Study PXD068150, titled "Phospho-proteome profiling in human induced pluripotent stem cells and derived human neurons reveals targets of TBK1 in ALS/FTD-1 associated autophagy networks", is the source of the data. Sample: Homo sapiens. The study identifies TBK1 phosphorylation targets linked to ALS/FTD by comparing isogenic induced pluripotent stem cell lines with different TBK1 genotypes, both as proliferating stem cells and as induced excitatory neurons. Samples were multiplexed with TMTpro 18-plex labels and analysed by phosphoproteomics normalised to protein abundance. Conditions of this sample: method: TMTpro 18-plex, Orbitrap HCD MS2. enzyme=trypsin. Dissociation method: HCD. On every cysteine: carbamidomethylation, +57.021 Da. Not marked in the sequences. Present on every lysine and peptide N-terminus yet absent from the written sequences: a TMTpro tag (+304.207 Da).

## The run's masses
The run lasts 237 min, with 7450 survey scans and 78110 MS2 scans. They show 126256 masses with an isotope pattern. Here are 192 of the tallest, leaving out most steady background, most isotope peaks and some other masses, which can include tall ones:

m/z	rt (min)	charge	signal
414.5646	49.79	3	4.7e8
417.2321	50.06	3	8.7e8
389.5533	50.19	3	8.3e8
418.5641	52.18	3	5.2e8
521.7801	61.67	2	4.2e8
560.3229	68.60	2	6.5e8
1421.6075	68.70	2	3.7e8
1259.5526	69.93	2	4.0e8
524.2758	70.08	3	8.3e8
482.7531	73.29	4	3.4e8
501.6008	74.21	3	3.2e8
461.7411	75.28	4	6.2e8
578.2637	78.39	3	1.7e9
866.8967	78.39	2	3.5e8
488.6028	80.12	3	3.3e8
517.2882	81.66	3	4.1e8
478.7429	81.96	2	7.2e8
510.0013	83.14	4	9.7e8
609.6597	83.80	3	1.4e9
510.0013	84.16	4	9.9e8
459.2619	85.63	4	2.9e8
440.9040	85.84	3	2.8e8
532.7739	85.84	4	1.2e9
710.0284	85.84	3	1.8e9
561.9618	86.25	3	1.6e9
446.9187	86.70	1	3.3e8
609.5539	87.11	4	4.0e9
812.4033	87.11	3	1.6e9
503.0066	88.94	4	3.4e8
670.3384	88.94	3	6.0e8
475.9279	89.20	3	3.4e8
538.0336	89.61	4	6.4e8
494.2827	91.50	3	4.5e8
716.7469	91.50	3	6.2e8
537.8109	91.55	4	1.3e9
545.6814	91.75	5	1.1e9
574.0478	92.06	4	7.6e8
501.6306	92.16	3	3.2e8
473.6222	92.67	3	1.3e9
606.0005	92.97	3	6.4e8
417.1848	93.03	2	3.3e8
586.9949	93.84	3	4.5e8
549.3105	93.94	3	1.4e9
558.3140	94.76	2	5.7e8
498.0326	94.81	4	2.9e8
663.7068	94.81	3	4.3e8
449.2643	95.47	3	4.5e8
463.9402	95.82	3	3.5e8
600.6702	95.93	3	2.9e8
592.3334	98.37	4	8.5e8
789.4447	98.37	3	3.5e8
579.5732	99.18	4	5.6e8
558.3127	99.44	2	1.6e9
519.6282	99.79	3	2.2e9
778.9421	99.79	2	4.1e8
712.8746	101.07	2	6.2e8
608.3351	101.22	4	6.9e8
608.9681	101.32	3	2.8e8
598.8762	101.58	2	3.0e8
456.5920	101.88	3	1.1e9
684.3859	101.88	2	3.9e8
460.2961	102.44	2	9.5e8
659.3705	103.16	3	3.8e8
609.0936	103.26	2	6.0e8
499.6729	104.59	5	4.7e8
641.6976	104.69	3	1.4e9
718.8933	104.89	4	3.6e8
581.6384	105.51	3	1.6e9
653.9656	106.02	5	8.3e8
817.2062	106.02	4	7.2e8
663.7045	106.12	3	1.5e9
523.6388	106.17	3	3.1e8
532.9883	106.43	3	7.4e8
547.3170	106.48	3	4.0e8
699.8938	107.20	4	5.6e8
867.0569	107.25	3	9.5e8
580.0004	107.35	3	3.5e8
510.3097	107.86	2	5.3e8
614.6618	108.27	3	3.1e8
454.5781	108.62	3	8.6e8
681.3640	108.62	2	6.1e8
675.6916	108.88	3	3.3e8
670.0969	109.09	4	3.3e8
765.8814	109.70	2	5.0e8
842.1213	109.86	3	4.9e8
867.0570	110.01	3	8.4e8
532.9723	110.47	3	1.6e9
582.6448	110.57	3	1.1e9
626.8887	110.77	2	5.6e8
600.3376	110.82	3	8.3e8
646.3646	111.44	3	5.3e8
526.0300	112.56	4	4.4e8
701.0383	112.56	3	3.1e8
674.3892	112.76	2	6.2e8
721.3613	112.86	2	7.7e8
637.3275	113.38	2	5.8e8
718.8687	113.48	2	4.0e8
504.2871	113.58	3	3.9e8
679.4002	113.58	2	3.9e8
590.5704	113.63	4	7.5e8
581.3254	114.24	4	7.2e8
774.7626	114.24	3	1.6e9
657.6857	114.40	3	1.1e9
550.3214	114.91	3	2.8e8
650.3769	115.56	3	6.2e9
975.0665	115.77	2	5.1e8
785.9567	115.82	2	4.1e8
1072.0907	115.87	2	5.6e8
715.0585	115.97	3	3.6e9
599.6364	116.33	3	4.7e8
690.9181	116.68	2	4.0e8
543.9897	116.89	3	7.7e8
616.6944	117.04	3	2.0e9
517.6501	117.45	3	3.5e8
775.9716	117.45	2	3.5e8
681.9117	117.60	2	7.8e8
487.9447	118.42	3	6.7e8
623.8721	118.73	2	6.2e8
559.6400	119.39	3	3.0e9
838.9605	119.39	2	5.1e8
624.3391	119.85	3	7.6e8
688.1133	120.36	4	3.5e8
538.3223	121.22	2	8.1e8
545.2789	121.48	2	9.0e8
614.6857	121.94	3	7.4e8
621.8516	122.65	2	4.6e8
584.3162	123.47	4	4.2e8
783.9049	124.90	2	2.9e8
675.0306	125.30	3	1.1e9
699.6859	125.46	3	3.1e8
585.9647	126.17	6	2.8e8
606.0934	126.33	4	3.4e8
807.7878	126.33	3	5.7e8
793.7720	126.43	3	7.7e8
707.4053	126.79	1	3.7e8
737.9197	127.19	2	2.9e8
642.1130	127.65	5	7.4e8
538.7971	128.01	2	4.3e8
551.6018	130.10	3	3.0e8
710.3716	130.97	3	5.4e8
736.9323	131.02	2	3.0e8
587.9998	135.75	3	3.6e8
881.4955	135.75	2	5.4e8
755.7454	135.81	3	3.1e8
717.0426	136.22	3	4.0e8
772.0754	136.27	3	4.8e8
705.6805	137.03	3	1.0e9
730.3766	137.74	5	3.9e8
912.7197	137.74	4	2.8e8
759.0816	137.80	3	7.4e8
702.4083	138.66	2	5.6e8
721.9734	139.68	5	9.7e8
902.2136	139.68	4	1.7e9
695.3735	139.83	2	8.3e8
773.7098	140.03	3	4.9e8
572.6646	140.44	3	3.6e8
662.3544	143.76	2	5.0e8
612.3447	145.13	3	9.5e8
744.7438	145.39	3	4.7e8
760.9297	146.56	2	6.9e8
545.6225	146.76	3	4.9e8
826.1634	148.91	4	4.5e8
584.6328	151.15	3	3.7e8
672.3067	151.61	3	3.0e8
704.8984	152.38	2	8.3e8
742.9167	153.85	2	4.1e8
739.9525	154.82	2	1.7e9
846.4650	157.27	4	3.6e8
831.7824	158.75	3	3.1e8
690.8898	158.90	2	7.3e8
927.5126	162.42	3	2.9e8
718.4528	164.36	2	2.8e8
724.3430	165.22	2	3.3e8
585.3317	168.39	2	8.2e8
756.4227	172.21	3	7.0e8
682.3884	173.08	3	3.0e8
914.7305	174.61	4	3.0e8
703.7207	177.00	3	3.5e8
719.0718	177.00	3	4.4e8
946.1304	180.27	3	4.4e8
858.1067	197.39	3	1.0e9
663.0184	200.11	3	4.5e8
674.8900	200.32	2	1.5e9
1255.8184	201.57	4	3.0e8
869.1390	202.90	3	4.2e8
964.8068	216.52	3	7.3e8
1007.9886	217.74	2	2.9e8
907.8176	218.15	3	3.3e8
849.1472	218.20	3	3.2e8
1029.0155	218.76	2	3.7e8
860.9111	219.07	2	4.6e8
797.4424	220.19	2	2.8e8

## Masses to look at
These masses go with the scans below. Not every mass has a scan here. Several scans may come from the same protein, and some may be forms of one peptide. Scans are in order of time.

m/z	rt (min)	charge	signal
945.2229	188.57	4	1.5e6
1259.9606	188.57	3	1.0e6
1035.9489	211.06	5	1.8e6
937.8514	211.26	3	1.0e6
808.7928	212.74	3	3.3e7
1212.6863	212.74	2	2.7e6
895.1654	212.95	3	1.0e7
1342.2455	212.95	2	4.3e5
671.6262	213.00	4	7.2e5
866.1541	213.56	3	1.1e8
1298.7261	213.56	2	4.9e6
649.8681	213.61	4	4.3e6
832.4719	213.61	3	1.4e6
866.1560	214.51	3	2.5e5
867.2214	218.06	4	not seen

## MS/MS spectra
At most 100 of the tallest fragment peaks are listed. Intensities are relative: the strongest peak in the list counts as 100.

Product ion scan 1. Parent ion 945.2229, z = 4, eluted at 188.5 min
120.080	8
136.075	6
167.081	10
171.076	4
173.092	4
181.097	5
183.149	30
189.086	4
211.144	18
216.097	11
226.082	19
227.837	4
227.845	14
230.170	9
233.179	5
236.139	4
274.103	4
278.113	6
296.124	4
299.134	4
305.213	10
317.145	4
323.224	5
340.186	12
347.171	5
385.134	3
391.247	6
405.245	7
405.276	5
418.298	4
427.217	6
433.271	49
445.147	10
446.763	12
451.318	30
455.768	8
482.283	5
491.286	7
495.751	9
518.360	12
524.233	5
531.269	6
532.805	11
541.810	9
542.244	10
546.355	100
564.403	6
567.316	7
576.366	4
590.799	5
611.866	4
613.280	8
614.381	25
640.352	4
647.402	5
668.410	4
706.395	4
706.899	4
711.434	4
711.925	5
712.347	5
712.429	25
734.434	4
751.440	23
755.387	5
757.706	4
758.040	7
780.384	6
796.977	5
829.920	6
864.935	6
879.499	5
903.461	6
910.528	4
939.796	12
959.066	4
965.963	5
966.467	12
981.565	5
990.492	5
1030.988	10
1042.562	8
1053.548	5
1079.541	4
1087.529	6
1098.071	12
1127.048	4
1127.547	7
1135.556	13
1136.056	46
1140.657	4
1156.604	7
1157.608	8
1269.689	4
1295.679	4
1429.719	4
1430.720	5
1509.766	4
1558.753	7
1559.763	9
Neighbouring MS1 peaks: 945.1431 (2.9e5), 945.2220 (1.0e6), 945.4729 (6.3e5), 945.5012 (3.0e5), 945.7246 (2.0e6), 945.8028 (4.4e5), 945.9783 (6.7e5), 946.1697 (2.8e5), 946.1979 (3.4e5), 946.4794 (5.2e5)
Possible identities: {"QLPS[Phospho]PTATSQLPLESDAVECLNYQHYK": 0.99}
Assigned peaks: 136.08 = Y immonium | 274.10 = int SDA | 299.13 = int TSQ-H2O | 305.21 = cleaved tag | 317.15 = int TSQ | 340.19 = int PLE | 405.28 = a(1) | 427.22 = int PLES | 433.27 = b(1) | 451.32 = y(1) | 518.36 = a(2) | 542.24 = int PLESD | 546.36 = b(2) | 613.28 = int PLESDA | 614.38 = y(2) | 712.43 = b(4)-H3PO4 | 751.44 = y(3) | 864.94 = y(11)++ | 879.50 = y(4) | 910.53 = b(6)-H3PO4 | 965.96 = y(13)++ | 981.57 = b(7)-H3PO4 | 990.49 = b(6)-H2O | 1042.56 = y(5) | 1079.54 = b(7) | 1127.05 = y(16)-NH3++ | 1127.55 = y(16)-NH3++ iso1 | 1135.56 = y(16)++ | 1156.60 = y(6) | 1157.61 = y(6) iso1 | 1269.69 = y(7) | 1429.72 = y(8) | 1430.72 = y(8) iso1 | 1558.75 = y(9) | 1559.76 = y(9) iso1

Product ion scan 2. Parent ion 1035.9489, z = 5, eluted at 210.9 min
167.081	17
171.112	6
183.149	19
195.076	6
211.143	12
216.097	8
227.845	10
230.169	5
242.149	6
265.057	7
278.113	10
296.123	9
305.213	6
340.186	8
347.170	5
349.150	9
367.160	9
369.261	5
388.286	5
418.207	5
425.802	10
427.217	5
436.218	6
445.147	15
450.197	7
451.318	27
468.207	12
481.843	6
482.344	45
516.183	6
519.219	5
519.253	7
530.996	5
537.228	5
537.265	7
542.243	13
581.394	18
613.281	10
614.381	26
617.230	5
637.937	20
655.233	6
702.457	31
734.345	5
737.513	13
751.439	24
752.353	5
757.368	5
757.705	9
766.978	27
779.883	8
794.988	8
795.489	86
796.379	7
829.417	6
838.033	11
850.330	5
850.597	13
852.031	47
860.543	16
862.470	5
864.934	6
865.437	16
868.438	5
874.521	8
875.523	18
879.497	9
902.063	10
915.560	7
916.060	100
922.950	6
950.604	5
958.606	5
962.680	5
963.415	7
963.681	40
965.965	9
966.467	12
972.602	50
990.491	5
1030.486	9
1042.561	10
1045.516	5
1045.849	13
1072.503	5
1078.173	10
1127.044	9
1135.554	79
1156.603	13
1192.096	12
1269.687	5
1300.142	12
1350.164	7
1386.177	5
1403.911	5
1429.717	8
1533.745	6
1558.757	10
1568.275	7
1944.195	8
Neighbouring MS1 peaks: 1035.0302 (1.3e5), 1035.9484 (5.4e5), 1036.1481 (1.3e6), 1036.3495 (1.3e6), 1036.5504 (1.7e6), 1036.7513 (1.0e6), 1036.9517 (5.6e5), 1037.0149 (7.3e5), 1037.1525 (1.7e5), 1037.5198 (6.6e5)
Relative to scan 1, the neutral mass is about 1397.85 Da heavier. Shared peaks include that scan's y(5), y(6), y(7), y(8), y(9), y(11)++, y(13)++ and y(16)++. Shifted by that mass: that scan's b(2) to 1944.20 (b(12) here).
Possible identities: {"KIIPTLEEGLQLPS[Phospho]PTATSQLPLESDAVECLNYQHYK": 0.75, "KIIPTLEEGLQLPSPT[Phospho]ATSQLPLESDAVECLNYQHYK": 0.10, "KIIPTLEEGLQLPSPTATS[Phospho]QLPLESDAVECLNYQHYK": 0.05}
Assigned peaks for the first candidate: 171.11 = int GL | 183.15 = int IP-CO | 211.14 = int IP | 216.10 = int SQ | 242.15 = int LQ | 265.06 = int PS[Phospho] | 278.11 = int NY | 305.21 = cleaved tag | 340.19 = int PLE | 369.26 = b(1)++ | 425.80 = b(2)++ | 427.22 = int PLES | 451.32 = y(1) | 482.34 = b(3)++ | 519.25 = int LNYQ | 542.24 = int PLESD | 581.39 = b(5)++ | 613.28 = int PLESDA | 614.38 = y(2) | 637.94 = b(6)++ | 702.46 = b(7)++ | 737.51 = b(1) | 751.44 = y(3) | 757.37 = y(16)+++ | 757.71 = y(16)+++ iso1 | 766.98 = b(8)++ | 779.88 = y(9)++ | 795.49 = b(9)++ | 829.42 = y(10)++ | 850.60 = b(2) | 852.03 = b(10)++ | 862.47 = y(4)-NH3 | 864.93 = y(11)++ | 879.50 = y(4) | 916.06 = b(11)++ | 963.68 = b(3) | 965.97 = y(13)++ | 966.47 = y(13)++ iso1 | 972.60 = b(12)++ | 1030.49 = y(14)++ | 1042.56 = y(5) | 1078.17 = y(25)+++ | 1127.04 = y(16)-NH3++ | 1135.55 = y(16)++ | 1156.60 = y(6) | 1192.10 = y(17)++ | 1269.69 = y(7) | 1350.16 = y(20)++ | 1403.91 = b(7) | 1429.72 = y(8) | 1558.76 = y(9) | 1944.20 = b(12)

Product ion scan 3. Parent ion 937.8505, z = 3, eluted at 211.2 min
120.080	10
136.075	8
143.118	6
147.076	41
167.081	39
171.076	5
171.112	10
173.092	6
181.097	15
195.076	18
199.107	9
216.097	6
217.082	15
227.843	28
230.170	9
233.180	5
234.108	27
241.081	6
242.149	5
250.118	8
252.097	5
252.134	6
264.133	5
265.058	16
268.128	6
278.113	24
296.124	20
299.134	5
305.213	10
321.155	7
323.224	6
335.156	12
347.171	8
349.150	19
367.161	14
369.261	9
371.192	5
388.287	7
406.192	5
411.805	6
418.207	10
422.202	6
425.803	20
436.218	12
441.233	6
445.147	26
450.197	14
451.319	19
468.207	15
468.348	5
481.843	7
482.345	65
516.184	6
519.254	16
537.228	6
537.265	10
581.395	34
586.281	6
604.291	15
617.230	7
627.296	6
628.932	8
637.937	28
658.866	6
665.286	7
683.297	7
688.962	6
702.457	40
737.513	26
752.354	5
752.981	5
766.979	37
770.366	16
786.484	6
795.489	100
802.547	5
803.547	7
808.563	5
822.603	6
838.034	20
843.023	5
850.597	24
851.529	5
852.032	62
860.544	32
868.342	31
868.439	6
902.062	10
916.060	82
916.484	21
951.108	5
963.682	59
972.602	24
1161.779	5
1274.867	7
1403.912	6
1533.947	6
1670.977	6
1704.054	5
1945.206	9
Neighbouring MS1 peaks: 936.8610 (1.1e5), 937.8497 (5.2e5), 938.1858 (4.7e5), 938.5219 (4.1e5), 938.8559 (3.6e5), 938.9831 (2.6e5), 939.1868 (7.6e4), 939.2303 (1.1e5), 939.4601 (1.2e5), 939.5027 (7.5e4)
Possible identities: {"KIIPTLEEGLQLPS[Phospho]PTATSQ": 0.98}
Assigned peaks: 143.12 = int GL-CO | 147.08 = y(1) | 171.11 = int GL | 173.09 = int TA | 181.10 = int PT-H2O | 199.11 = int PT | 216.10 = y(2)-H2O | 217.08 = y(2)-NH3 | 234.11 = y(2) | 242.15 = int LQ | 265.06 = int PS[Phospho] | 305.21 = cleaved tag | 335.16 = y(3) | 369.26 = b(1)++ | 371.19 = int PTAT | 406.19 = y(4) | 425.80 = b(2)++ | 441.23 = int PTLE | 482.35 = b(3)++ | 581.40 = b(5)++ | 586.28 = y(6)-H2O | 604.29 = y(6) | 627.30 = int PTLEEG | 628.93 = b(6)-H2O++ | 637.94 = b(6)++ | 702.46 = b(7)++ | 737.51 = b(1) | 766.98 = b(8)++ | 770.37 = y(8)-H3PO4 | 786.48 = b(9)-H2O++ | 795.49 = b(9)++ | 822.60 = a(2) | 843.02 = b(10)-H2O++ | 850.60 = b(2) | 852.03 = b(10)++ | 868.34 = y(8) | 916.06 = b(11)++ | 963.68 = b(3) | 972.60 = b(12)++ | 1161.78 = b(5) | 1274.87 = b(6) | 1403.91 = b(7)

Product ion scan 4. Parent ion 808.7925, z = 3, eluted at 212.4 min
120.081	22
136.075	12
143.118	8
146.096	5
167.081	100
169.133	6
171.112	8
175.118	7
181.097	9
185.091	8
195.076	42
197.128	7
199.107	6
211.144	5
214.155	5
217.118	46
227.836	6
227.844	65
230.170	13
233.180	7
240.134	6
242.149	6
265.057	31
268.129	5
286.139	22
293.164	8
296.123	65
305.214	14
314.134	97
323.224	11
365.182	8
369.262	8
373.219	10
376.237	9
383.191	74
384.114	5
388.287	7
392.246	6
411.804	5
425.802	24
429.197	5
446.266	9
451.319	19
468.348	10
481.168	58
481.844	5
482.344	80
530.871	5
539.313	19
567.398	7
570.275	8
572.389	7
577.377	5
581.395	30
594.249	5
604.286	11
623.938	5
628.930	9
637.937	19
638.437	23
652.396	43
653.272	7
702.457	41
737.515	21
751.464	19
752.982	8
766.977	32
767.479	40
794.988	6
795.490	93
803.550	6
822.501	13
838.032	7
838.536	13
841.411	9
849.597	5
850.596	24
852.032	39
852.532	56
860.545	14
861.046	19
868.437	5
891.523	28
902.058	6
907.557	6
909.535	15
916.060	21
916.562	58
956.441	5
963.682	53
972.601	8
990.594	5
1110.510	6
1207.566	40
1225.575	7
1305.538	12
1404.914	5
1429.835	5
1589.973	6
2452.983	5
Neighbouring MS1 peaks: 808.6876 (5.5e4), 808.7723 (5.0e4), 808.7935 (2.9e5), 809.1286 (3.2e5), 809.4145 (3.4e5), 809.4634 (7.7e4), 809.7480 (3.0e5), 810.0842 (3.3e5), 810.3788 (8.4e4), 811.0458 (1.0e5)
Compared with scan 3, this peptide measures about 387.17 Da lighter. Shared peaks include scan 3's b(5)++, b(6)++, b(7)++, b(8)++, b(9)++, b(10)++, b(11)++ and b(12)++. Shifted by that mass: that scan's y(6) to 217.12 (y(2) here), y(8) to 481.17 (y(4) here).
Possible identities: {"KIIPTLEEGLQLPS[Phospho]PT": 0.99}
Assigned peaks: 199.11 = y(2)-H2O | 217.12 = y(2) | 286.14 = y(3)-H3PO4 | 305.21 = cleaved tag | 369.26 = b(1)++ | 383.19 = y(4)-H3PO4 | 384.11 = y(3) | 425.80 = b(2)++ | 429.20 = int LEEG | 481.17 = y(4) | 482.34 = b(3)++ | 530.87 = b(4)++ | 570.28 = int PTLEE | 572.39 = b(5)-H2O++ | 581.40 = b(5)++ | 594.25 = y(5) | 628.93 = b(6)-H2O++ | 637.94 = b(6)++ | 638.44 = b(6)++ iso1 | 702.46 = b(7)++ | 737.52 = b(1) | 766.98 = b(8)++ | 767.48 = b(8)++ iso1 | 795.49 = b(9)++ | 850.60 = b(2) | 852.03 = b(10)++ | 852.53 = b(10)++ iso1 | 916.06 = b(11)++ | 963.68 = b(3) | 972.60 = b(12)++ | 1589.97 = b(9)

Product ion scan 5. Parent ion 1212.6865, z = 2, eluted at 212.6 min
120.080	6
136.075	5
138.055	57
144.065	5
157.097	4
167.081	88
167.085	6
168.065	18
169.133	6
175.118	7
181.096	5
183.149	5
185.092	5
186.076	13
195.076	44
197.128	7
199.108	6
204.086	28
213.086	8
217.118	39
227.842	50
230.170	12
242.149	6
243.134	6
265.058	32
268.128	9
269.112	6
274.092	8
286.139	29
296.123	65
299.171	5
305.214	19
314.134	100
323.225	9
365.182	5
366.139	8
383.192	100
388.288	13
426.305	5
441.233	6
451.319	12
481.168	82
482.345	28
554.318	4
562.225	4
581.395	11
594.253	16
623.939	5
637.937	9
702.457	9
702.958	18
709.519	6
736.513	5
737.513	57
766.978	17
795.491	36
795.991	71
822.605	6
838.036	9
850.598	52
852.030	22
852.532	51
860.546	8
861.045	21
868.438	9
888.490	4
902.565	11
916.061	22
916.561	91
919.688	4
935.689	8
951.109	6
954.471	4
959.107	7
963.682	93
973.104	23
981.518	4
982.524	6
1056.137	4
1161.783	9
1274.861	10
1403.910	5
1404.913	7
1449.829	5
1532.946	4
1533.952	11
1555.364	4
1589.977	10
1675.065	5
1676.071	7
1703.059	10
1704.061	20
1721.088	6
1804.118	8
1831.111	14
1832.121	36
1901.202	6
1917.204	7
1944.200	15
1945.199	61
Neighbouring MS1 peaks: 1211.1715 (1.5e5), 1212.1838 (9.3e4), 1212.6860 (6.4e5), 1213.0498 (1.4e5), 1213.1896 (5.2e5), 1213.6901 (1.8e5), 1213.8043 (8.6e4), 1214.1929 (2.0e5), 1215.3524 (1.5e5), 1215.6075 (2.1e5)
Same neutral mass as scan 4, at another charge and at about the same time. Recurring here: scan 4's b(8)++, b(9), b(9)++, b(10)++, b(11)++, y(2), y(4) and y(5).
Possible identities: {"KIIPTLEEGLQLPS[Phospho]PT": 0.99}
Assigned peaks: 199.11 = y(2)-H2O | 217.12 = y(2) | 286.14 = y(3)-H3PO4 | 299.17 = int GLQ | 305.21 = cleaved tag | 383.19 = y(4)-H3PO4 | 441.23 = int PTLE | 481.17 = y(4) | 594.25 = y(5) | 709.52 = a(1) | 737.51 = b(1) | 766.98 = b(8)++ | 795.49 = b(9)++ | 822.61 = a(2) | 850.60 = b(2) | 852.03 = b(10)++ | 916.06 = b(11)++ | 935.69 = a(3) | 963.68 = b(3) | 1161.78 = b(5) | 1274.86 = b(6) | 1403.91 = b(7) | 1404.91 = b(7) iso1 | 1532.95 = b(8) | 1589.98 = b(9) | 1675.07 = a(10) | 1676.07 = a(10) iso1 | 1703.06 = b(10) | 1704.06 = b(10) iso1 | 1831.11 = b(11) | 1944.20 = b(12)

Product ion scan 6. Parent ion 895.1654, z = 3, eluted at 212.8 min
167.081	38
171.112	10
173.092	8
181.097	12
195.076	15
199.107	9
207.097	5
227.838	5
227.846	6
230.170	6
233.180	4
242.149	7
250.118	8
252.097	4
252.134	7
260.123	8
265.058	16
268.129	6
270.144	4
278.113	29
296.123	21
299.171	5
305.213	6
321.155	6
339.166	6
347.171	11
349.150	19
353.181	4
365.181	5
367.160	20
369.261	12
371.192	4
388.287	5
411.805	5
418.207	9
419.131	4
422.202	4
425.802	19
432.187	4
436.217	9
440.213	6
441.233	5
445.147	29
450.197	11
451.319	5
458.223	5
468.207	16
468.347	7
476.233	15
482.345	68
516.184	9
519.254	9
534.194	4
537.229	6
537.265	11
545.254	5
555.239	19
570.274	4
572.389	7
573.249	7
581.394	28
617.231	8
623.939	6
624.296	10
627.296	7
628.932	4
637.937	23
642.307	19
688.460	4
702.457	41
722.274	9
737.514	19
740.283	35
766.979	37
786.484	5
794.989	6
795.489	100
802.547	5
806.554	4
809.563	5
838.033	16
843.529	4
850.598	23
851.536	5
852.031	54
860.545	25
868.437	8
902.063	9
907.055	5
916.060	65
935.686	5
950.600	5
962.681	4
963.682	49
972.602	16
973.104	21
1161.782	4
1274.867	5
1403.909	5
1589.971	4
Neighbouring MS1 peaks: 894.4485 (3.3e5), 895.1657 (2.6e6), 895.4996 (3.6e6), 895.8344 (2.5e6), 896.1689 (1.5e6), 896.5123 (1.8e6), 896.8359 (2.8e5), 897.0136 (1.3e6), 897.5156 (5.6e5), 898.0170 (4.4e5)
Relative to scan 3, this peptide measures about 128.06 Da lighter. The peaks in common include scan 3's b(6)++, b(7), b(7)++, b(8)++, b(9)++, b(10)++, b(11)++ and b(12)++. Moved by the same mass: scan 3's y(3) to 207.10 (y(2) here), y(6) to 476.23 (y(5) here), y(8) to 740.28 (y(7) here).
Possible identities: {"KIIPTLEEGLQLPS[Phospho]PTATS": 0.98}
Assigned peaks: 171.11 = int GL | 173.09 = int TA | 181.10 = int PT-H2O | 199.11 = int PT | 207.10 = y(2) | 242.15 = int LQ | 252.13 = int PTA-H2O | 260.12 = y(3)-H2O | 265.06 = int PS[Phospho] | 270.14 = int PTA | 299.17 = int GLQ | 305.21 = cleaved tag | 369.26 = b(1)++ | 371.19 = int PTAT | 425.80 = b(2)++ | 441.23 = int PTLE | 458.22 = y(5)-H2O | 476.23 = y(5) | 482.35 = b(3)++ | 534.19 = int PS[Phospho]PTA | 545.25 = y(6)-H3PO4 | 570.27 = int PTLEE | 572.39 = b(5)-H2O++ | 581.39 = b(5)++ | 627.30 = int PTLEEG | 628.93 = b(6)-H2O++ | 637.94 = b(6)++ | 642.31 = y(7)-H3PO4 | 702.46 = b(7)++ | 722.27 = y(7)-H2O | 737.51 = b(1) | 740.28 = y(7) | 766.98 = b(8)++ | 786.48 = b(9)-H2O++ | 795.49 = b(9)++ | 850.60 = b(2) | 852.03 = b(10)++ | 907.06 = b(11)-H2O++ | 916.06 = b(11)++ | 935.69 = a(3) | 963.68 = b(3) | 972.60 = b(12)++ | 973.10 = b(12)++ iso1 | 1161.78 = b(5) | 1274.87 = b(6) | 1403.91 = b(7) | 1589.97 = b(9)

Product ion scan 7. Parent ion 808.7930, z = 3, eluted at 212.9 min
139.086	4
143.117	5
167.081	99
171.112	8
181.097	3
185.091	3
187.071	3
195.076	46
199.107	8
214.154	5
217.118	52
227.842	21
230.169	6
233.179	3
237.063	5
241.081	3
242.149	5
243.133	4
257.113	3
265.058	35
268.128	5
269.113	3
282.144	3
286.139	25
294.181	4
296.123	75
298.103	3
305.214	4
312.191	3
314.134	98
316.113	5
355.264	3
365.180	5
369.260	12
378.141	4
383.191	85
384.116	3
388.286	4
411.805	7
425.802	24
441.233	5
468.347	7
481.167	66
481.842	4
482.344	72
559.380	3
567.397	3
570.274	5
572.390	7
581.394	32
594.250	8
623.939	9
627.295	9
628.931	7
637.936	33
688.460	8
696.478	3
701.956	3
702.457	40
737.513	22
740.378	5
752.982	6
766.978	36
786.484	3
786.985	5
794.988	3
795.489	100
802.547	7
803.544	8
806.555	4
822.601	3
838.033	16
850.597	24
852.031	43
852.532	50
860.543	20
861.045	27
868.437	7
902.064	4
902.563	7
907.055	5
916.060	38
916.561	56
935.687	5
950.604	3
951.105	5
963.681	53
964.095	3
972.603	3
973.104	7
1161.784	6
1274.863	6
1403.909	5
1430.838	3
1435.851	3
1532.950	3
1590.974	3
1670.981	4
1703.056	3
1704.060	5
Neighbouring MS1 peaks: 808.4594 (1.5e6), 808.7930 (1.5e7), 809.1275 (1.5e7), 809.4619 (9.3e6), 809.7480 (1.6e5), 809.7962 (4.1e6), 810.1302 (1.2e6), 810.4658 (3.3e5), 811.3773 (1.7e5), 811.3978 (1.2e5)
Same neutral mass as scan 5, at another charge and at about the same time. Recurring here: scan 5's b(8)++, b(9)++, b(10), b(10)++, b(11)++, y(2), y(4) and y(5).
Possible identities: {"KIIPTLEEGLQLPS[Phospho]PT": 0.99}
Assigned peaks: 143.12 = int GL-CO | 171.11 = int GL | 187.07 = int EG | 199.11 = y(2)-H2O | 214.15 = int LQ-CO | 217.12 = y(2) | 237.06 = int PS[Phospho]-CO | 242.15 = int LQ | 243.13 = int LE | 265.06 = int PS[Phospho] | 286.14 = y(3)-H3PO4 | 294.18 = int IPT-H2O | 298.10 = int EEG-H2O | 305.21 = cleaved tag | 312.19 = int IPT | 316.11 = int EEG | 369.26 = b(1)++ | 378.14 = int LPS[Phospho] | 383.19 = y(4)-H3PO4 | 384.12 = y(3) | 425.80 = b(2)++ | 441.23 = int PTLE | 481.17 = y(4) | 482.34 = b(3)++ | 570.27 = int PTLEE | 572.39 = b(5)-H2O++ | 581.39 = b(5)++ | 594.25 = y(5) | 627.30 = int PTLEEG | 628.93 = b(6)-H2O++ | 637.94 = b(6)++ | 702.46 = b(7)++ | 737.51 = b(1) | 766.98 = b(8)++ | 786.48 = b(9)-H2O++ | 786.99 = b(9)-H2O++ iso1 | 795.49 = b(9)++ | 822.60 = a(2) | 850.60 = b(2) | 852.03 = b(10)++ | 852.53 = b(10)++ iso1 | 907.06 = b(11)-H2O++ | 916.06 = b(11)++ | 916.56 = b(11)++ iso1 | 935.69 = a(3) | 963.68 = b(3) | 964.10 = b(12)-NH3++ | 972.60 = b(12)++ | 973.10 = b(12)++ iso1 | 1161.78 = b(5) | 1274.86 = b(6) | 1403.91 = b(7) | 1532.95 = b(8) | 1703.06 = b(10) | 1704.06 = b(10) iso1

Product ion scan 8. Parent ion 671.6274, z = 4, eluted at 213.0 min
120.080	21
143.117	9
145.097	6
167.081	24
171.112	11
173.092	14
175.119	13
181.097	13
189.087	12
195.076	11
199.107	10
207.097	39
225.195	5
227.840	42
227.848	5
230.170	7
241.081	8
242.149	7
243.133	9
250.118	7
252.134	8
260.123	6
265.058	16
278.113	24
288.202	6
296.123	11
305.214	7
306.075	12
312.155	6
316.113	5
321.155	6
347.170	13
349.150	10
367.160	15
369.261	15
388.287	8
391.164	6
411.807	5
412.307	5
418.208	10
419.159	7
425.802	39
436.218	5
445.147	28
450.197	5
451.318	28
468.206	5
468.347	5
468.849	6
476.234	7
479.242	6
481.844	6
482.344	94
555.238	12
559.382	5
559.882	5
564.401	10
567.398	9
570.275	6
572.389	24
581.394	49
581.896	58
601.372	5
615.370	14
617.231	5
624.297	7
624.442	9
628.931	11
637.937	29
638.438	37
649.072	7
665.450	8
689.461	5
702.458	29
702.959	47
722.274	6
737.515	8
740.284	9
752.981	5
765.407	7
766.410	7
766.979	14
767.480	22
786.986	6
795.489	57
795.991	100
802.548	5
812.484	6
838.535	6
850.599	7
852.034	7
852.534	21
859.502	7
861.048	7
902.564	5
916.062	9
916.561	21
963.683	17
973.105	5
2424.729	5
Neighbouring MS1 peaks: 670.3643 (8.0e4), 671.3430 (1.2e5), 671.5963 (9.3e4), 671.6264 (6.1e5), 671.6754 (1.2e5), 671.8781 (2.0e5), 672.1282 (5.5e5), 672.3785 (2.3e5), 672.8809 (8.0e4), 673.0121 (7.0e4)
Same neutral mass as scan 6, at another charge and at about the same time. Shared peaks include scan 6's b(7)++, b(8)++, b(9)++, b(10)++, b(11)++, y(2), y(5) and y(7).
Possible identities: {"KIIPTLEEGLQLPS[Phospho]PTATS": 0.95}
Assigned peaks: 189.09 = y(2)-H2O | 207.10 = y(2) | 260.12 = y(3)-H2O | 305.21 = cleaved tag | 316.11 = int EEG | 369.26 = b(1)++ | 425.80 = b(2)++ | 476.23 = y(5) | 482.34 = b(3)++ | 570.28 = int PTLEE | 572.39 = b(5)-H2O++ | 581.39 = b(5)++ | 581.90 = b(5)++ iso1 | 628.93 = b(6)-H2O++ | 637.94 = b(6)++ | 638.44 = b(6)++ iso1 | 702.46 = b(7)++ | 702.96 = b(7)++ iso1 | 722.27 = y(7)-H2O | 737.52 = b(1) | 740.28 = y(7) | 766.98 = b(8)++ | 767.48 = b(8)++ iso1 | 795.49 = b(9)++ | 795.99 = b(9)++ iso1 | 850.60 = b(2) | 852.03 = b(10)++ | 916.06 = b(11)++ | 963.68 = b(3)

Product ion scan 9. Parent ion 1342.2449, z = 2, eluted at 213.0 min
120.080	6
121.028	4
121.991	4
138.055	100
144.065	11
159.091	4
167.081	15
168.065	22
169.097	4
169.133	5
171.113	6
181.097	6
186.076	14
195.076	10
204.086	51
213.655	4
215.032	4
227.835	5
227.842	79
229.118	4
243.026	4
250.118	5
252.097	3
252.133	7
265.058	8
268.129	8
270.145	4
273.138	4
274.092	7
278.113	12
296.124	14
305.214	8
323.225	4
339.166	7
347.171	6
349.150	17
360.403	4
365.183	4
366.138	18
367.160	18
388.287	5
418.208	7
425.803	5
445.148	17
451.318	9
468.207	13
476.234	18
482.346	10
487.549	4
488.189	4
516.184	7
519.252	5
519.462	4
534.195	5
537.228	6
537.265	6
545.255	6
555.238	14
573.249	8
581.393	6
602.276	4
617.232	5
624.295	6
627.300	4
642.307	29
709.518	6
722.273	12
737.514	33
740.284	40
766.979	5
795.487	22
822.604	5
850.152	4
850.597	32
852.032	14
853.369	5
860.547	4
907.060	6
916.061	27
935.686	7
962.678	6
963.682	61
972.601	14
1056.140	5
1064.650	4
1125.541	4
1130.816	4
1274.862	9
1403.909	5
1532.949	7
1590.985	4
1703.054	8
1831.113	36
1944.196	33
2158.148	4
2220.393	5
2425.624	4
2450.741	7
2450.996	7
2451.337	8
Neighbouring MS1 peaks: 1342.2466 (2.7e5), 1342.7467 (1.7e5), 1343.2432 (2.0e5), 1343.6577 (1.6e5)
The same neutral mass as scan 6, in a different charge state and at about the same time. Shared peaks include scan 6's b(6), b(7), b(9)++, b(10)++, b(11)++, b(12)++, y(5) and y(7).
Possible identities: {"KIIPTLEEGLQLPS[Phospho]PTATS": 0.95}
Assigned peaks: 252.13 = int PTA-H2O | 270.15 = int PTA | 305.21 = cleaved tag | 476.23 = y(5) | 534.20 = int PS[Phospho]PTA | 545.26 = y(6)-H3PO4 | 627.30 = int PTLEEG | 642.31 = y(7)-H3PO4 | 709.52 = a(1) | 722.27 = y(7)-H2O | 737.51 = b(1) | 740.28 = y(7) | 795.49 = b(9)++ | 822.60 = a(2) | 850.60 = b(2) | 852.03 = b(10)++ | 853.37 = y(8) | 907.06 = b(11)-H2O++ | 916.06 = b(11)++ | 935.69 = a(3) | 963.68 = b(3) | 972.60 = b(12)++ | 1274.86 = b(6) | 1403.91 = b(7) | 1532.95 = b(8) | 1703.05 = b(10) | 1831.11 = b(11) | 1944.20 = b(12)

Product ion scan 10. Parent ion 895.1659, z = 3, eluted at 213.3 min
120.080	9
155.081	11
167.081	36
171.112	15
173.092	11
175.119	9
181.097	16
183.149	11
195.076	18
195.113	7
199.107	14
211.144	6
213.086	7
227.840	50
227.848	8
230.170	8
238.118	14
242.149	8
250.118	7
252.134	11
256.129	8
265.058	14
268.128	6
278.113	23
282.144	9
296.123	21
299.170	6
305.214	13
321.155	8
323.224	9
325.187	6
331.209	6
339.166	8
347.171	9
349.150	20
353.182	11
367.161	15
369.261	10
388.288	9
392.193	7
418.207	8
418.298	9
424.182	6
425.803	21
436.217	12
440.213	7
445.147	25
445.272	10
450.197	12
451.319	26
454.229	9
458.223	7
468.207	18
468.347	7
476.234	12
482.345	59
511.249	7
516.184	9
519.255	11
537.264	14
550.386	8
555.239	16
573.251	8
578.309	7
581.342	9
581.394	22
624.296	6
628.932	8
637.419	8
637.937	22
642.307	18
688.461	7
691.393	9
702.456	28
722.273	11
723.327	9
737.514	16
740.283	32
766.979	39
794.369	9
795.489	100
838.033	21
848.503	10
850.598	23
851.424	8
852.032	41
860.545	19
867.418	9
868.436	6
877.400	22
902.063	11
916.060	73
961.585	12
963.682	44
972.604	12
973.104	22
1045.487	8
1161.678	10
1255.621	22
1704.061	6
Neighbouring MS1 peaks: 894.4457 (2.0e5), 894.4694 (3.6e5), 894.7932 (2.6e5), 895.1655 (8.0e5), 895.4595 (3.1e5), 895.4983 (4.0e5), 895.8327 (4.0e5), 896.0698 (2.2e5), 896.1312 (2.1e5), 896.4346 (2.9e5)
Same neutral mass as scan 9, in a different charge state and at about the same time. The peaks in common include scan 9's b(2), b(3), b(9)++, b(10)++, b(11)++, b(12)++, y(5) and y(7).
Possible identities: {"KIIPTLEEGLQLPS[Phospho]PTATS": 0.98}
Assigned peaks: 299.17 = int GLQ | 305.21 = cleaved tag | 369.26 = b(1)++ | 425.80 = b(2)++ | 458.22 = y(5)-H2O | 476.23 = y(5) | 482.35 = b(3)++ | 581.39 = b(5)++ | 628.93 = b(6)-H2O++ | 637.94 = b(6)++ | 642.31 = y(7)-H3PO4 | 702.46 = b(7)++ | 722.27 = y(7)-H2O | 737.51 = b(1) | 740.28 = y(7) | 766.98 = b(8)++ | 795.49 = b(9)++ | 850.60 = b(2) | 852.03 = b(10)++ | 916.06 = b(11)++ | 963.68 = b(3) | 972.60 = b(12)++ | 973.10 = b(12)++ iso1

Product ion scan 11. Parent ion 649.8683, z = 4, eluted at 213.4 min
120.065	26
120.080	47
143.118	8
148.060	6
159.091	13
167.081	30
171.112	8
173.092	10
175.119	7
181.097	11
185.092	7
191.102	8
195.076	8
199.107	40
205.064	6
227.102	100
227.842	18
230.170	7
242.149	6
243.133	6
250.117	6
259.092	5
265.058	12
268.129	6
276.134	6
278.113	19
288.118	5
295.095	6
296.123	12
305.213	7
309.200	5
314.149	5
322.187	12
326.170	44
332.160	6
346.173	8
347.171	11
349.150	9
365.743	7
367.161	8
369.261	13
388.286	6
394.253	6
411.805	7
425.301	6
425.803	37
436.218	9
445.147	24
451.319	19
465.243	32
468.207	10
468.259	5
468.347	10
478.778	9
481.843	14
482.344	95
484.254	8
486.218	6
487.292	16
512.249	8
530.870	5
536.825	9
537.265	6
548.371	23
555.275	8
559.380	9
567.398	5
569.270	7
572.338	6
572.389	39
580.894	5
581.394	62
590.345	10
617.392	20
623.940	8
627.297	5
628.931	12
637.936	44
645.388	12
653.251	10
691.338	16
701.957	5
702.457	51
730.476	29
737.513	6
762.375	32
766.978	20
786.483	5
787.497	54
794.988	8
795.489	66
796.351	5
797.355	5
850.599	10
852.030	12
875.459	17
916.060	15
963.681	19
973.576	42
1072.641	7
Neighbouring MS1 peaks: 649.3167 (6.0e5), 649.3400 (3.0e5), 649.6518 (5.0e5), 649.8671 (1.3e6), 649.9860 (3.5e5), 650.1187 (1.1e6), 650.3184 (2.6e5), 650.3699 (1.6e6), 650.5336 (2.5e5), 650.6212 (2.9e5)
Against scan 6, this peptide measures about 87.03 Da lighter. Shared peaks include that scan's b(3)++, b(5)++, b(6)++, b(7)++, b(8)++, b(9)++, b(10)++ and b(11)++. Moved by the same mass: scan 6's y(2) to 120.07 (y(1) here), y(7) to 653.25 (y(6) here).
Possible identities: {"KIIPTLEEGLQLPS[Phospho]PTAT": 0.75, "KIIPTLEEGLQLPSPT[Phospho]AT": 0.25}
Assigned peaks for the first candidate: 120.07 = y(1) | 173.09 = y(2)-H2O | 191.10 = y(2) | 305.21 = cleaved tag | 369.26 = b(1)++ | 425.80 = b(2)++ | 482.34 = b(3)++ | 530.87 = b(4)++ | 555.28 = y(6)-H3PO4 | 572.39 = b(5)-H2O++ | 581.39 = b(5)++ | 627.30 = int PTLEEG | 628.93 = b(6)-H2O++ | 637.94 = b(6)++ | 653.25 = y(6) | 702.46 = b(7)++ | 737.51 = b(1) | 766.98 = b(8)++ | 786.48 = b(9)-H2O++ | 795.49 = b(9)++ | 850.60 = b(2) | 852.03 = b(10)++ | 916.06 = b(11)++ | 963.68 = b(3)

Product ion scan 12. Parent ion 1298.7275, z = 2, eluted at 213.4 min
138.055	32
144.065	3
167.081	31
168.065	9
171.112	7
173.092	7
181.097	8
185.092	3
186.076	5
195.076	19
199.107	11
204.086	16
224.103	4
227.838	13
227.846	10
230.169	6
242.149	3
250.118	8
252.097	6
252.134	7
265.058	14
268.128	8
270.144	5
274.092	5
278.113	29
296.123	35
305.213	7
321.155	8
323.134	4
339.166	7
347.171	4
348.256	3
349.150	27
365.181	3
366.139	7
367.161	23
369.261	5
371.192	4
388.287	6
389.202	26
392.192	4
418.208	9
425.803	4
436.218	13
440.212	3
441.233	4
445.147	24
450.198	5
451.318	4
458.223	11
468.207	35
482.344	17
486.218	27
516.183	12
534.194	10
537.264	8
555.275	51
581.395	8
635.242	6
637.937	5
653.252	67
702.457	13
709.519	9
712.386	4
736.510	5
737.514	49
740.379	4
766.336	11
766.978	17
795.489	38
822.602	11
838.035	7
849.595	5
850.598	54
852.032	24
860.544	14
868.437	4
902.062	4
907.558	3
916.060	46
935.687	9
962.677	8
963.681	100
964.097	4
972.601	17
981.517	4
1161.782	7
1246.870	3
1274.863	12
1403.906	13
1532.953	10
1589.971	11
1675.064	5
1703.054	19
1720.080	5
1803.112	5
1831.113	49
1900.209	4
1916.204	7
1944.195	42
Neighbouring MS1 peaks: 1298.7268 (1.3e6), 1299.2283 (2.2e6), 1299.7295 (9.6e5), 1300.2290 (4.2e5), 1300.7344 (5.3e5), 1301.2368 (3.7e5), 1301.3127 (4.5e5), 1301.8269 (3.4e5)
Compared with scan 6, the neutral mass is about 87.03 Da lighter. Shared peaks include scan 6's b(5), b(6), b(7), b(9), b(9)++, b(10)++, b(11)++ and b(12)++. Moved by the same mass: scan 6's y(5) to 389.20 (y(4) here), y(7) to 653.25 (y(6) here).
Possible identities: {"KIIPTLEEGLQLPS[Phospho]PTAT": 0.99}
Assigned peaks: 171.11 = int GL | 173.09 = y(2)-H2O | 181.10 = int PT-H2O | 199.11 = int PT | 242.15 = int LQ | 252.13 = int PTA-H2O | 265.06 = int PS[Phospho] | 270.14 = int PTA | 305.21 = cleaved tag | 371.19 = y(4)-H2O | 389.20 = y(4) | 441.23 = int PTLE | 458.22 = y(5)-H3PO4 | 534.19 = int PS[Phospho]PTA | 555.28 = y(6)-H3PO4 | 635.24 = y(6)-H2O | 653.25 = y(6) | 709.52 = a(1) | 737.51 = b(1) | 766.34 = y(7) | 795.49 = b(9)++ | 822.60 = a(2) | 850.60 = b(2) | 852.03 = b(10)++ | 916.06 = b(11)++ | 935.69 = a(3) | 963.68 = b(3) | 964.10 = b(12)-NH3++ | 972.60 = b(12)++ | 1161.78 = b(5) | 1246.87 = a(6) | 1274.86 = b(6) | 1403.91 = b(7) | 1532.95 = b(8) | 1589.97 = b(9) | 1675.06 = a(10) | 1703.05 = b(10) | 1803.11 = a(11) | 1831.11 = b(11) | 1916.20 = a(12) | 1944.20 = b(12)

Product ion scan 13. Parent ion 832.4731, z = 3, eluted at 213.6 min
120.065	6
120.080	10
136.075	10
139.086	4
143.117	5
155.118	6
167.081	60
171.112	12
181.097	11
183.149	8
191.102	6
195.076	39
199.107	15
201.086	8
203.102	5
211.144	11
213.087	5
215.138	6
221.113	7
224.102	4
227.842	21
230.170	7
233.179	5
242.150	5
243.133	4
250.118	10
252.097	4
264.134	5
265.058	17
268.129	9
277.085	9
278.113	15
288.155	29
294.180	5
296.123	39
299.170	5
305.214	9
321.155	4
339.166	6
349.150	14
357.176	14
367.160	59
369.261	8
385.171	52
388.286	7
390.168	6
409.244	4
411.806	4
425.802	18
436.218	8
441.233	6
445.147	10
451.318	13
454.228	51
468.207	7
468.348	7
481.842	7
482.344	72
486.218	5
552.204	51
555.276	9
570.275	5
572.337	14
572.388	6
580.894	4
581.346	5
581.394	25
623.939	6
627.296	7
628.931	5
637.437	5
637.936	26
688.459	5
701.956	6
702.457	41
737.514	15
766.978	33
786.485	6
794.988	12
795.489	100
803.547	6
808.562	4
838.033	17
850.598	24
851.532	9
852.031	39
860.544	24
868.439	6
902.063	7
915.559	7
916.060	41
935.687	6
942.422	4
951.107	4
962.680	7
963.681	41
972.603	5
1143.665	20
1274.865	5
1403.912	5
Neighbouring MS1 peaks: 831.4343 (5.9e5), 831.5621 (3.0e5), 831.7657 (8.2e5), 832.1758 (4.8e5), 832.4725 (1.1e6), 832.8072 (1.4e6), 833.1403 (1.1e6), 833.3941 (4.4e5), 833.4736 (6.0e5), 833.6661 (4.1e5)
Compared with scan 5, the neutral mass is about 71.04 Da heavier. The peaks in common include that scan's b(2), b(3), b(6), b(7), b(8)++, b(9)++, b(10)++ and b(11)++. Moved by the same mass: scan 5's y(2) to 288.16 (y(3) here), y(4) to 552.20 (y(5) here).
Possible identities: {"KIIPTLEEGLQLPS[Phospho]PTA": 0.99}
Assigned peaks: 143.12 = int GL-CO | 171.11 = int GL | 181.10 = int PT-H2O | 183.15 = int IP-CO | 191.10 = y(2) | 199.11 = int PT | 211.14 = int IP | 215.14 = int TL | 242.15 = int LQ | 243.13 = int LE | 265.06 = int PS[Phospho] | 288.16 = y(3) | 299.17 = int GLQ | 305.21 = cleaved tag | 357.18 = y(4)-H3PO4 | 369.26 = b(1)++ | 425.80 = b(2)++ | 441.23 = int PTLE | 454.23 = y(5)-H3PO4 | 482.34 = b(3)++ | 552.20 = y(5) | 570.28 = int PTLEE | 572.39 = b(5)-H2O++ | 581.39 = b(5)++ | 627.30 = int PTLEEG | 628.93 = b(6)-H2O++ | 637.94 = b(6)++ | 702.46 = b(7)++ | 737.51 = b(1) | 766.98 = b(8)++ | 786.49 = b(9)-H2O++ | 795.49 = b(9)++ | 850.60 = b(2) | 852.03 = b(10)++ | 916.06 = b(11)++ | 935.69 = a(3) | 963.68 = b(3) | 972.60 = b(12)++ | 1274.87 = b(6) | 1403.91 = b(7)

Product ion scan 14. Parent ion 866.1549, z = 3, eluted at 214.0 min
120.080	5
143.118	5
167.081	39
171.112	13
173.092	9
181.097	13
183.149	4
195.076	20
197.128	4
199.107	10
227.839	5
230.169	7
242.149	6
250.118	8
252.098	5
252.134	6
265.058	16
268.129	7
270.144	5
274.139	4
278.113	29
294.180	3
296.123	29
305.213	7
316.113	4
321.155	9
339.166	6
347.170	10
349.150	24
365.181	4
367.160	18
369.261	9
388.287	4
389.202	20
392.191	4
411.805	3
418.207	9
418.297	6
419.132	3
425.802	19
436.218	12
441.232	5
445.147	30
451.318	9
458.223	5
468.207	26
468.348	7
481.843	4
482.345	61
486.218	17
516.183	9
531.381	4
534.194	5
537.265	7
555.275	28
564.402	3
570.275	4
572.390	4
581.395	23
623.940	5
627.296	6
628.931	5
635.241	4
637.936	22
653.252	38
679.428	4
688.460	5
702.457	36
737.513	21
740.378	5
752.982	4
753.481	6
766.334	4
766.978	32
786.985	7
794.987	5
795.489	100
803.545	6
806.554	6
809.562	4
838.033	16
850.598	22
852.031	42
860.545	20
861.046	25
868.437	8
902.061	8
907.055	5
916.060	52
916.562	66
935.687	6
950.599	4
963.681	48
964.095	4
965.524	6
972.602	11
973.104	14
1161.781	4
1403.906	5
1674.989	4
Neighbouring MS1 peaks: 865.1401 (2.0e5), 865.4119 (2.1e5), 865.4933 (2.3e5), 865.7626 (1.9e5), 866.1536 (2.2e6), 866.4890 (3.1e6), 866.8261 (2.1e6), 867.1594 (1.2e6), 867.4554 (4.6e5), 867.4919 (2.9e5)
Same neutral mass as scan 12, in a different charge state. The peaks in common include that scan's b(7), b(9)++, b(10)++, b(11)++, b(12)++, y(4), y(6) and y(7).
Possible identities: {"KIIPTLEEGLQLPS[Phospho]PTAT": 0.99}
Assigned peaks: 143.12 = int GL-CO | 171.11 = int GL | 173.09 = y(2)-H2O | 181.10 = int PT-H2O | 199.11 = int PT | 242.15 = int LQ | 252.13 = int PTA-H2O | 265.06 = int PS[Phospho] | 270.14 = int PTA | 274.14 = y(3)-H2O | 305.21 = cleaved tag | 316.11 = int EEG | 369.26 = b(1)++ | 389.20 = y(4) | 425.80 = b(2)++ | 441.23 = int PTLE | 458.22 = y(5)-H3PO4 | 482.35 = b(3)++ | 534.19 = int PS[Phospho]PTA | 555.28 = y(6)-H3PO4 | 570.28 = int PTLEE | 572.39 = b(5)-H2O++ | 581.40 = b(5)++ | 627.30 = int PTLEEG | 628.93 = b(6)-H2O++ | 635.24 = y(6)-H2O | 637.94 = b(6)++ | 653.25 = y(6) | 702.46 = b(7)++ | 737.51 = b(1) | 766.33 = y(7) | 766.98 = b(8)++ | 795.49 = b(9)++ | 850.60 = b(2) | 852.03 = b(10)++ | 907.06 = b(11)-H2O++ | 916.06 = b(11)++ | 916.56 = b(11)++ iso1 | 935.69 = a(3) | 963.68 = b(3) | 964.10 = b(12)-NH3++ | 972.60 = b(12)++ | 973.10 = b(12)++ iso1 | 1161.78 = b(5) | 1403.91 = b(7)

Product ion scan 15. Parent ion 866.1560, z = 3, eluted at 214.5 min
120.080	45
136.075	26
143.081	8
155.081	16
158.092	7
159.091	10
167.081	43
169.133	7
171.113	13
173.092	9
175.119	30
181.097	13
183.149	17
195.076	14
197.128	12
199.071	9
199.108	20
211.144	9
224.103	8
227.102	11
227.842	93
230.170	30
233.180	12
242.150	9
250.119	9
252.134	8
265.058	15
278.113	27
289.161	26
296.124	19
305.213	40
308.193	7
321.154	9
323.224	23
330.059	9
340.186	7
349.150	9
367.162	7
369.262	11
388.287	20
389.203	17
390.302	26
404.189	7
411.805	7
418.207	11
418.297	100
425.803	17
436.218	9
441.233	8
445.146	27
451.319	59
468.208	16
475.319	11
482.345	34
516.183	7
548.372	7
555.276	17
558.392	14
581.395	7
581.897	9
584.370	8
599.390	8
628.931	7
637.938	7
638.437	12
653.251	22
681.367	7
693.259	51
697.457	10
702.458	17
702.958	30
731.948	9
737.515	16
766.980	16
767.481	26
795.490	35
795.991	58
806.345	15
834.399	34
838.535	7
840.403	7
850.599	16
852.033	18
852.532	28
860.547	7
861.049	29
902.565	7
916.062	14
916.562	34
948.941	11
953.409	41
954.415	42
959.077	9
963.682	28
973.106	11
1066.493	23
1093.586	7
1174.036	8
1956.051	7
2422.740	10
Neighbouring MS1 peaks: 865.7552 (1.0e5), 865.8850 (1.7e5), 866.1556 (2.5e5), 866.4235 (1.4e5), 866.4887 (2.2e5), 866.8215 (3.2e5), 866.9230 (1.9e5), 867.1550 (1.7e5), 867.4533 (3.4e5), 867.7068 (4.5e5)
Same precursor as scan 14. The peaks in common include scan 14's b(6)++, b(7)++, b(8)++, b(9)++, b(10)++, b(11)++, y(4) and y(6).
Possible identities: {"KIIPTLEEGLQLPS[Phospho]PTAT": 0.99}
Assigned peaks: 173.09 = y(2)-H2O | 305.21 = cleaved tag | 369.26 = b(1)++ | 389.20 = y(4) | 425.80 = b(2)++ | 482.35 = b(3)++ | 555.28 = y(6)-H3PO4 | 581.40 = b(5)++ | 581.90 = b(5)++ iso1 | 628.93 = b(6)-H2O++ | 637.94 = b(6)++ | 653.25 = y(6) | 702.46 = b(7)++ | 737.52 = b(1) | 766.98 = b(8)++ | 767.48 = b(8)++ iso1 | 795.49 = b(9)++ | 795.99 = b(9)++ iso1 | 850.60 = b(2) | 852.03 = b(10)++ | 852.53 = b(10)++ iso1 | 916.06 = b(11)++ | 963.68 = b(3)

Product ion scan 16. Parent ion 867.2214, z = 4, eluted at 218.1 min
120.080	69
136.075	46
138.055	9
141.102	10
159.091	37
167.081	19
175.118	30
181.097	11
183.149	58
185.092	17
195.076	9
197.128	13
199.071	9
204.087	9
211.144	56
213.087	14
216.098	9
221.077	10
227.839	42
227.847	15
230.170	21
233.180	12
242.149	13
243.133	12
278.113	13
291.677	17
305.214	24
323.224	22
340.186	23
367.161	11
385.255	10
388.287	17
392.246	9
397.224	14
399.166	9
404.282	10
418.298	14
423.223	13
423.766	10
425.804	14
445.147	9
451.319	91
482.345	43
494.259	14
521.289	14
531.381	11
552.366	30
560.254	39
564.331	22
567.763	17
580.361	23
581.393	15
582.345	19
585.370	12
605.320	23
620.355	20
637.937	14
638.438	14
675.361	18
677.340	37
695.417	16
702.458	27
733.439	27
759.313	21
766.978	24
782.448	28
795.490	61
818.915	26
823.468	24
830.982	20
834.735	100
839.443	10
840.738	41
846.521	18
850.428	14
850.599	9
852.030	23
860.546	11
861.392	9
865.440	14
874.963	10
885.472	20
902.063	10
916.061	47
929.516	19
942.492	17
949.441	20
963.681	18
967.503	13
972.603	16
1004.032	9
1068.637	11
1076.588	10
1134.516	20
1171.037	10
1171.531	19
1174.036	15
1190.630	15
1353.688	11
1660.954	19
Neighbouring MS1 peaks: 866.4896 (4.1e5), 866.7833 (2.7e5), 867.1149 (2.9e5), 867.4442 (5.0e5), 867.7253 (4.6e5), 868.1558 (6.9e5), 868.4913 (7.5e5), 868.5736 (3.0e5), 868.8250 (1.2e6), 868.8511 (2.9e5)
Relative to scan 3, the neutral mass is about 654.33 Da heavier. Shared peaks include that scan's b(5)++, b(6)++, b(7)++, b(8)++, b(9)++, b(10)++, b(11)++ and b(12)++.
Possible identities: {"KIIPTLEEGLQLPS[Phospho]PTATSQLPLESD": 0.65, "KIIPTLEEGLQLPSPTATS[Phospho]QLPLESD": 0.10, "KIIPTLEEGLQLPSPT[Phospho]ATSQLPLESD": 0.05}
Assigned peaks for the first candidate: 221.08 = y(2) | 305.21 = cleaved tag | 425.80 = b(2)++ | 482.35 = b(3)++ | 560.25 = y(5) | 581.39 = b(5)++ | 637.94 = b(6)++ | 638.44 = b(6)++ iso1 | 702.46 = b(7)++ | 766.98 = b(8)++ | 795.49 = b(9)++ | 850.60 = b(2) | 852.03 = b(10)++ | 916.06 = b(11)++ | 963.68 = b(3) | 972.60 = b(12)++

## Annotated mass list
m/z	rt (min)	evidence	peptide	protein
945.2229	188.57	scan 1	QLPS[Phospho]PTATSQLPLESDAVECLNYQHYK	HNRNPK
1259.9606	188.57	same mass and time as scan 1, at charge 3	QLPS[Phospho]PTATSQLPLESDAVECLNYQHYK	HNRNPK
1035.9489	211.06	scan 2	KIIPTLEEGLQLPS[Phospho]PTATSQLPLESDAVECLNYQHYK (site uncertain)	HNRNPK
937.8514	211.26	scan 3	KIIPTLEEGLQLPS[Phospho]PTATSQ	HNRNPK
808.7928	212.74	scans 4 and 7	KIIPTLEEGLQLPS[Phospho]PT	HNRNPK
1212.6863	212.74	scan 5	KIIPTLEEGLQLPS[Phospho]PT	HNRNPK
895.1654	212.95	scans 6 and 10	KIIPTLEEGLQLPS[Phospho]PTATS	HNRNPK
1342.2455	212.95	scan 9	KIIPTLEEGLQLPS[Phospho]PTATS	HNRNPK
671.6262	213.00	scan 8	KIIPTLEEGLQLPS[Phospho]PTATS	HNRNPK
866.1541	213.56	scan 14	KIIPTLEEGLQLPS[Phospho]PTAT	HNRNPK
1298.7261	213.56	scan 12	KIIPTLEEGLQLPS[Phospho]PTAT	HNRNPK
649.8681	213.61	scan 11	KIIPTLEEGLQLPS[Phospho]PTAT (site uncertain)	HNRNPK
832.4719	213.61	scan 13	KIIPTLEEGLQLPS[Phospho]PTA	HNRNPK
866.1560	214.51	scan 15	KIIPTLEEGLQLPS[Phospho]PTAT	HNRNPK
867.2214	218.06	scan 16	KIIPTLEEGLQLPS[Phospho]PTATSQLPLESD (site uncertain)	HNRNPK

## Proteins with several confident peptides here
- Scans 1, 2, 3, 4, 5, 6, 7, 8, 9, 10, 11, 12, 13, 14, 15 and 16: 8 peptides of Heterogeneous nuclear ribonucleoprotein K (HNRNPK, P61978). These scans cover residues 103-139 of its 463 residues.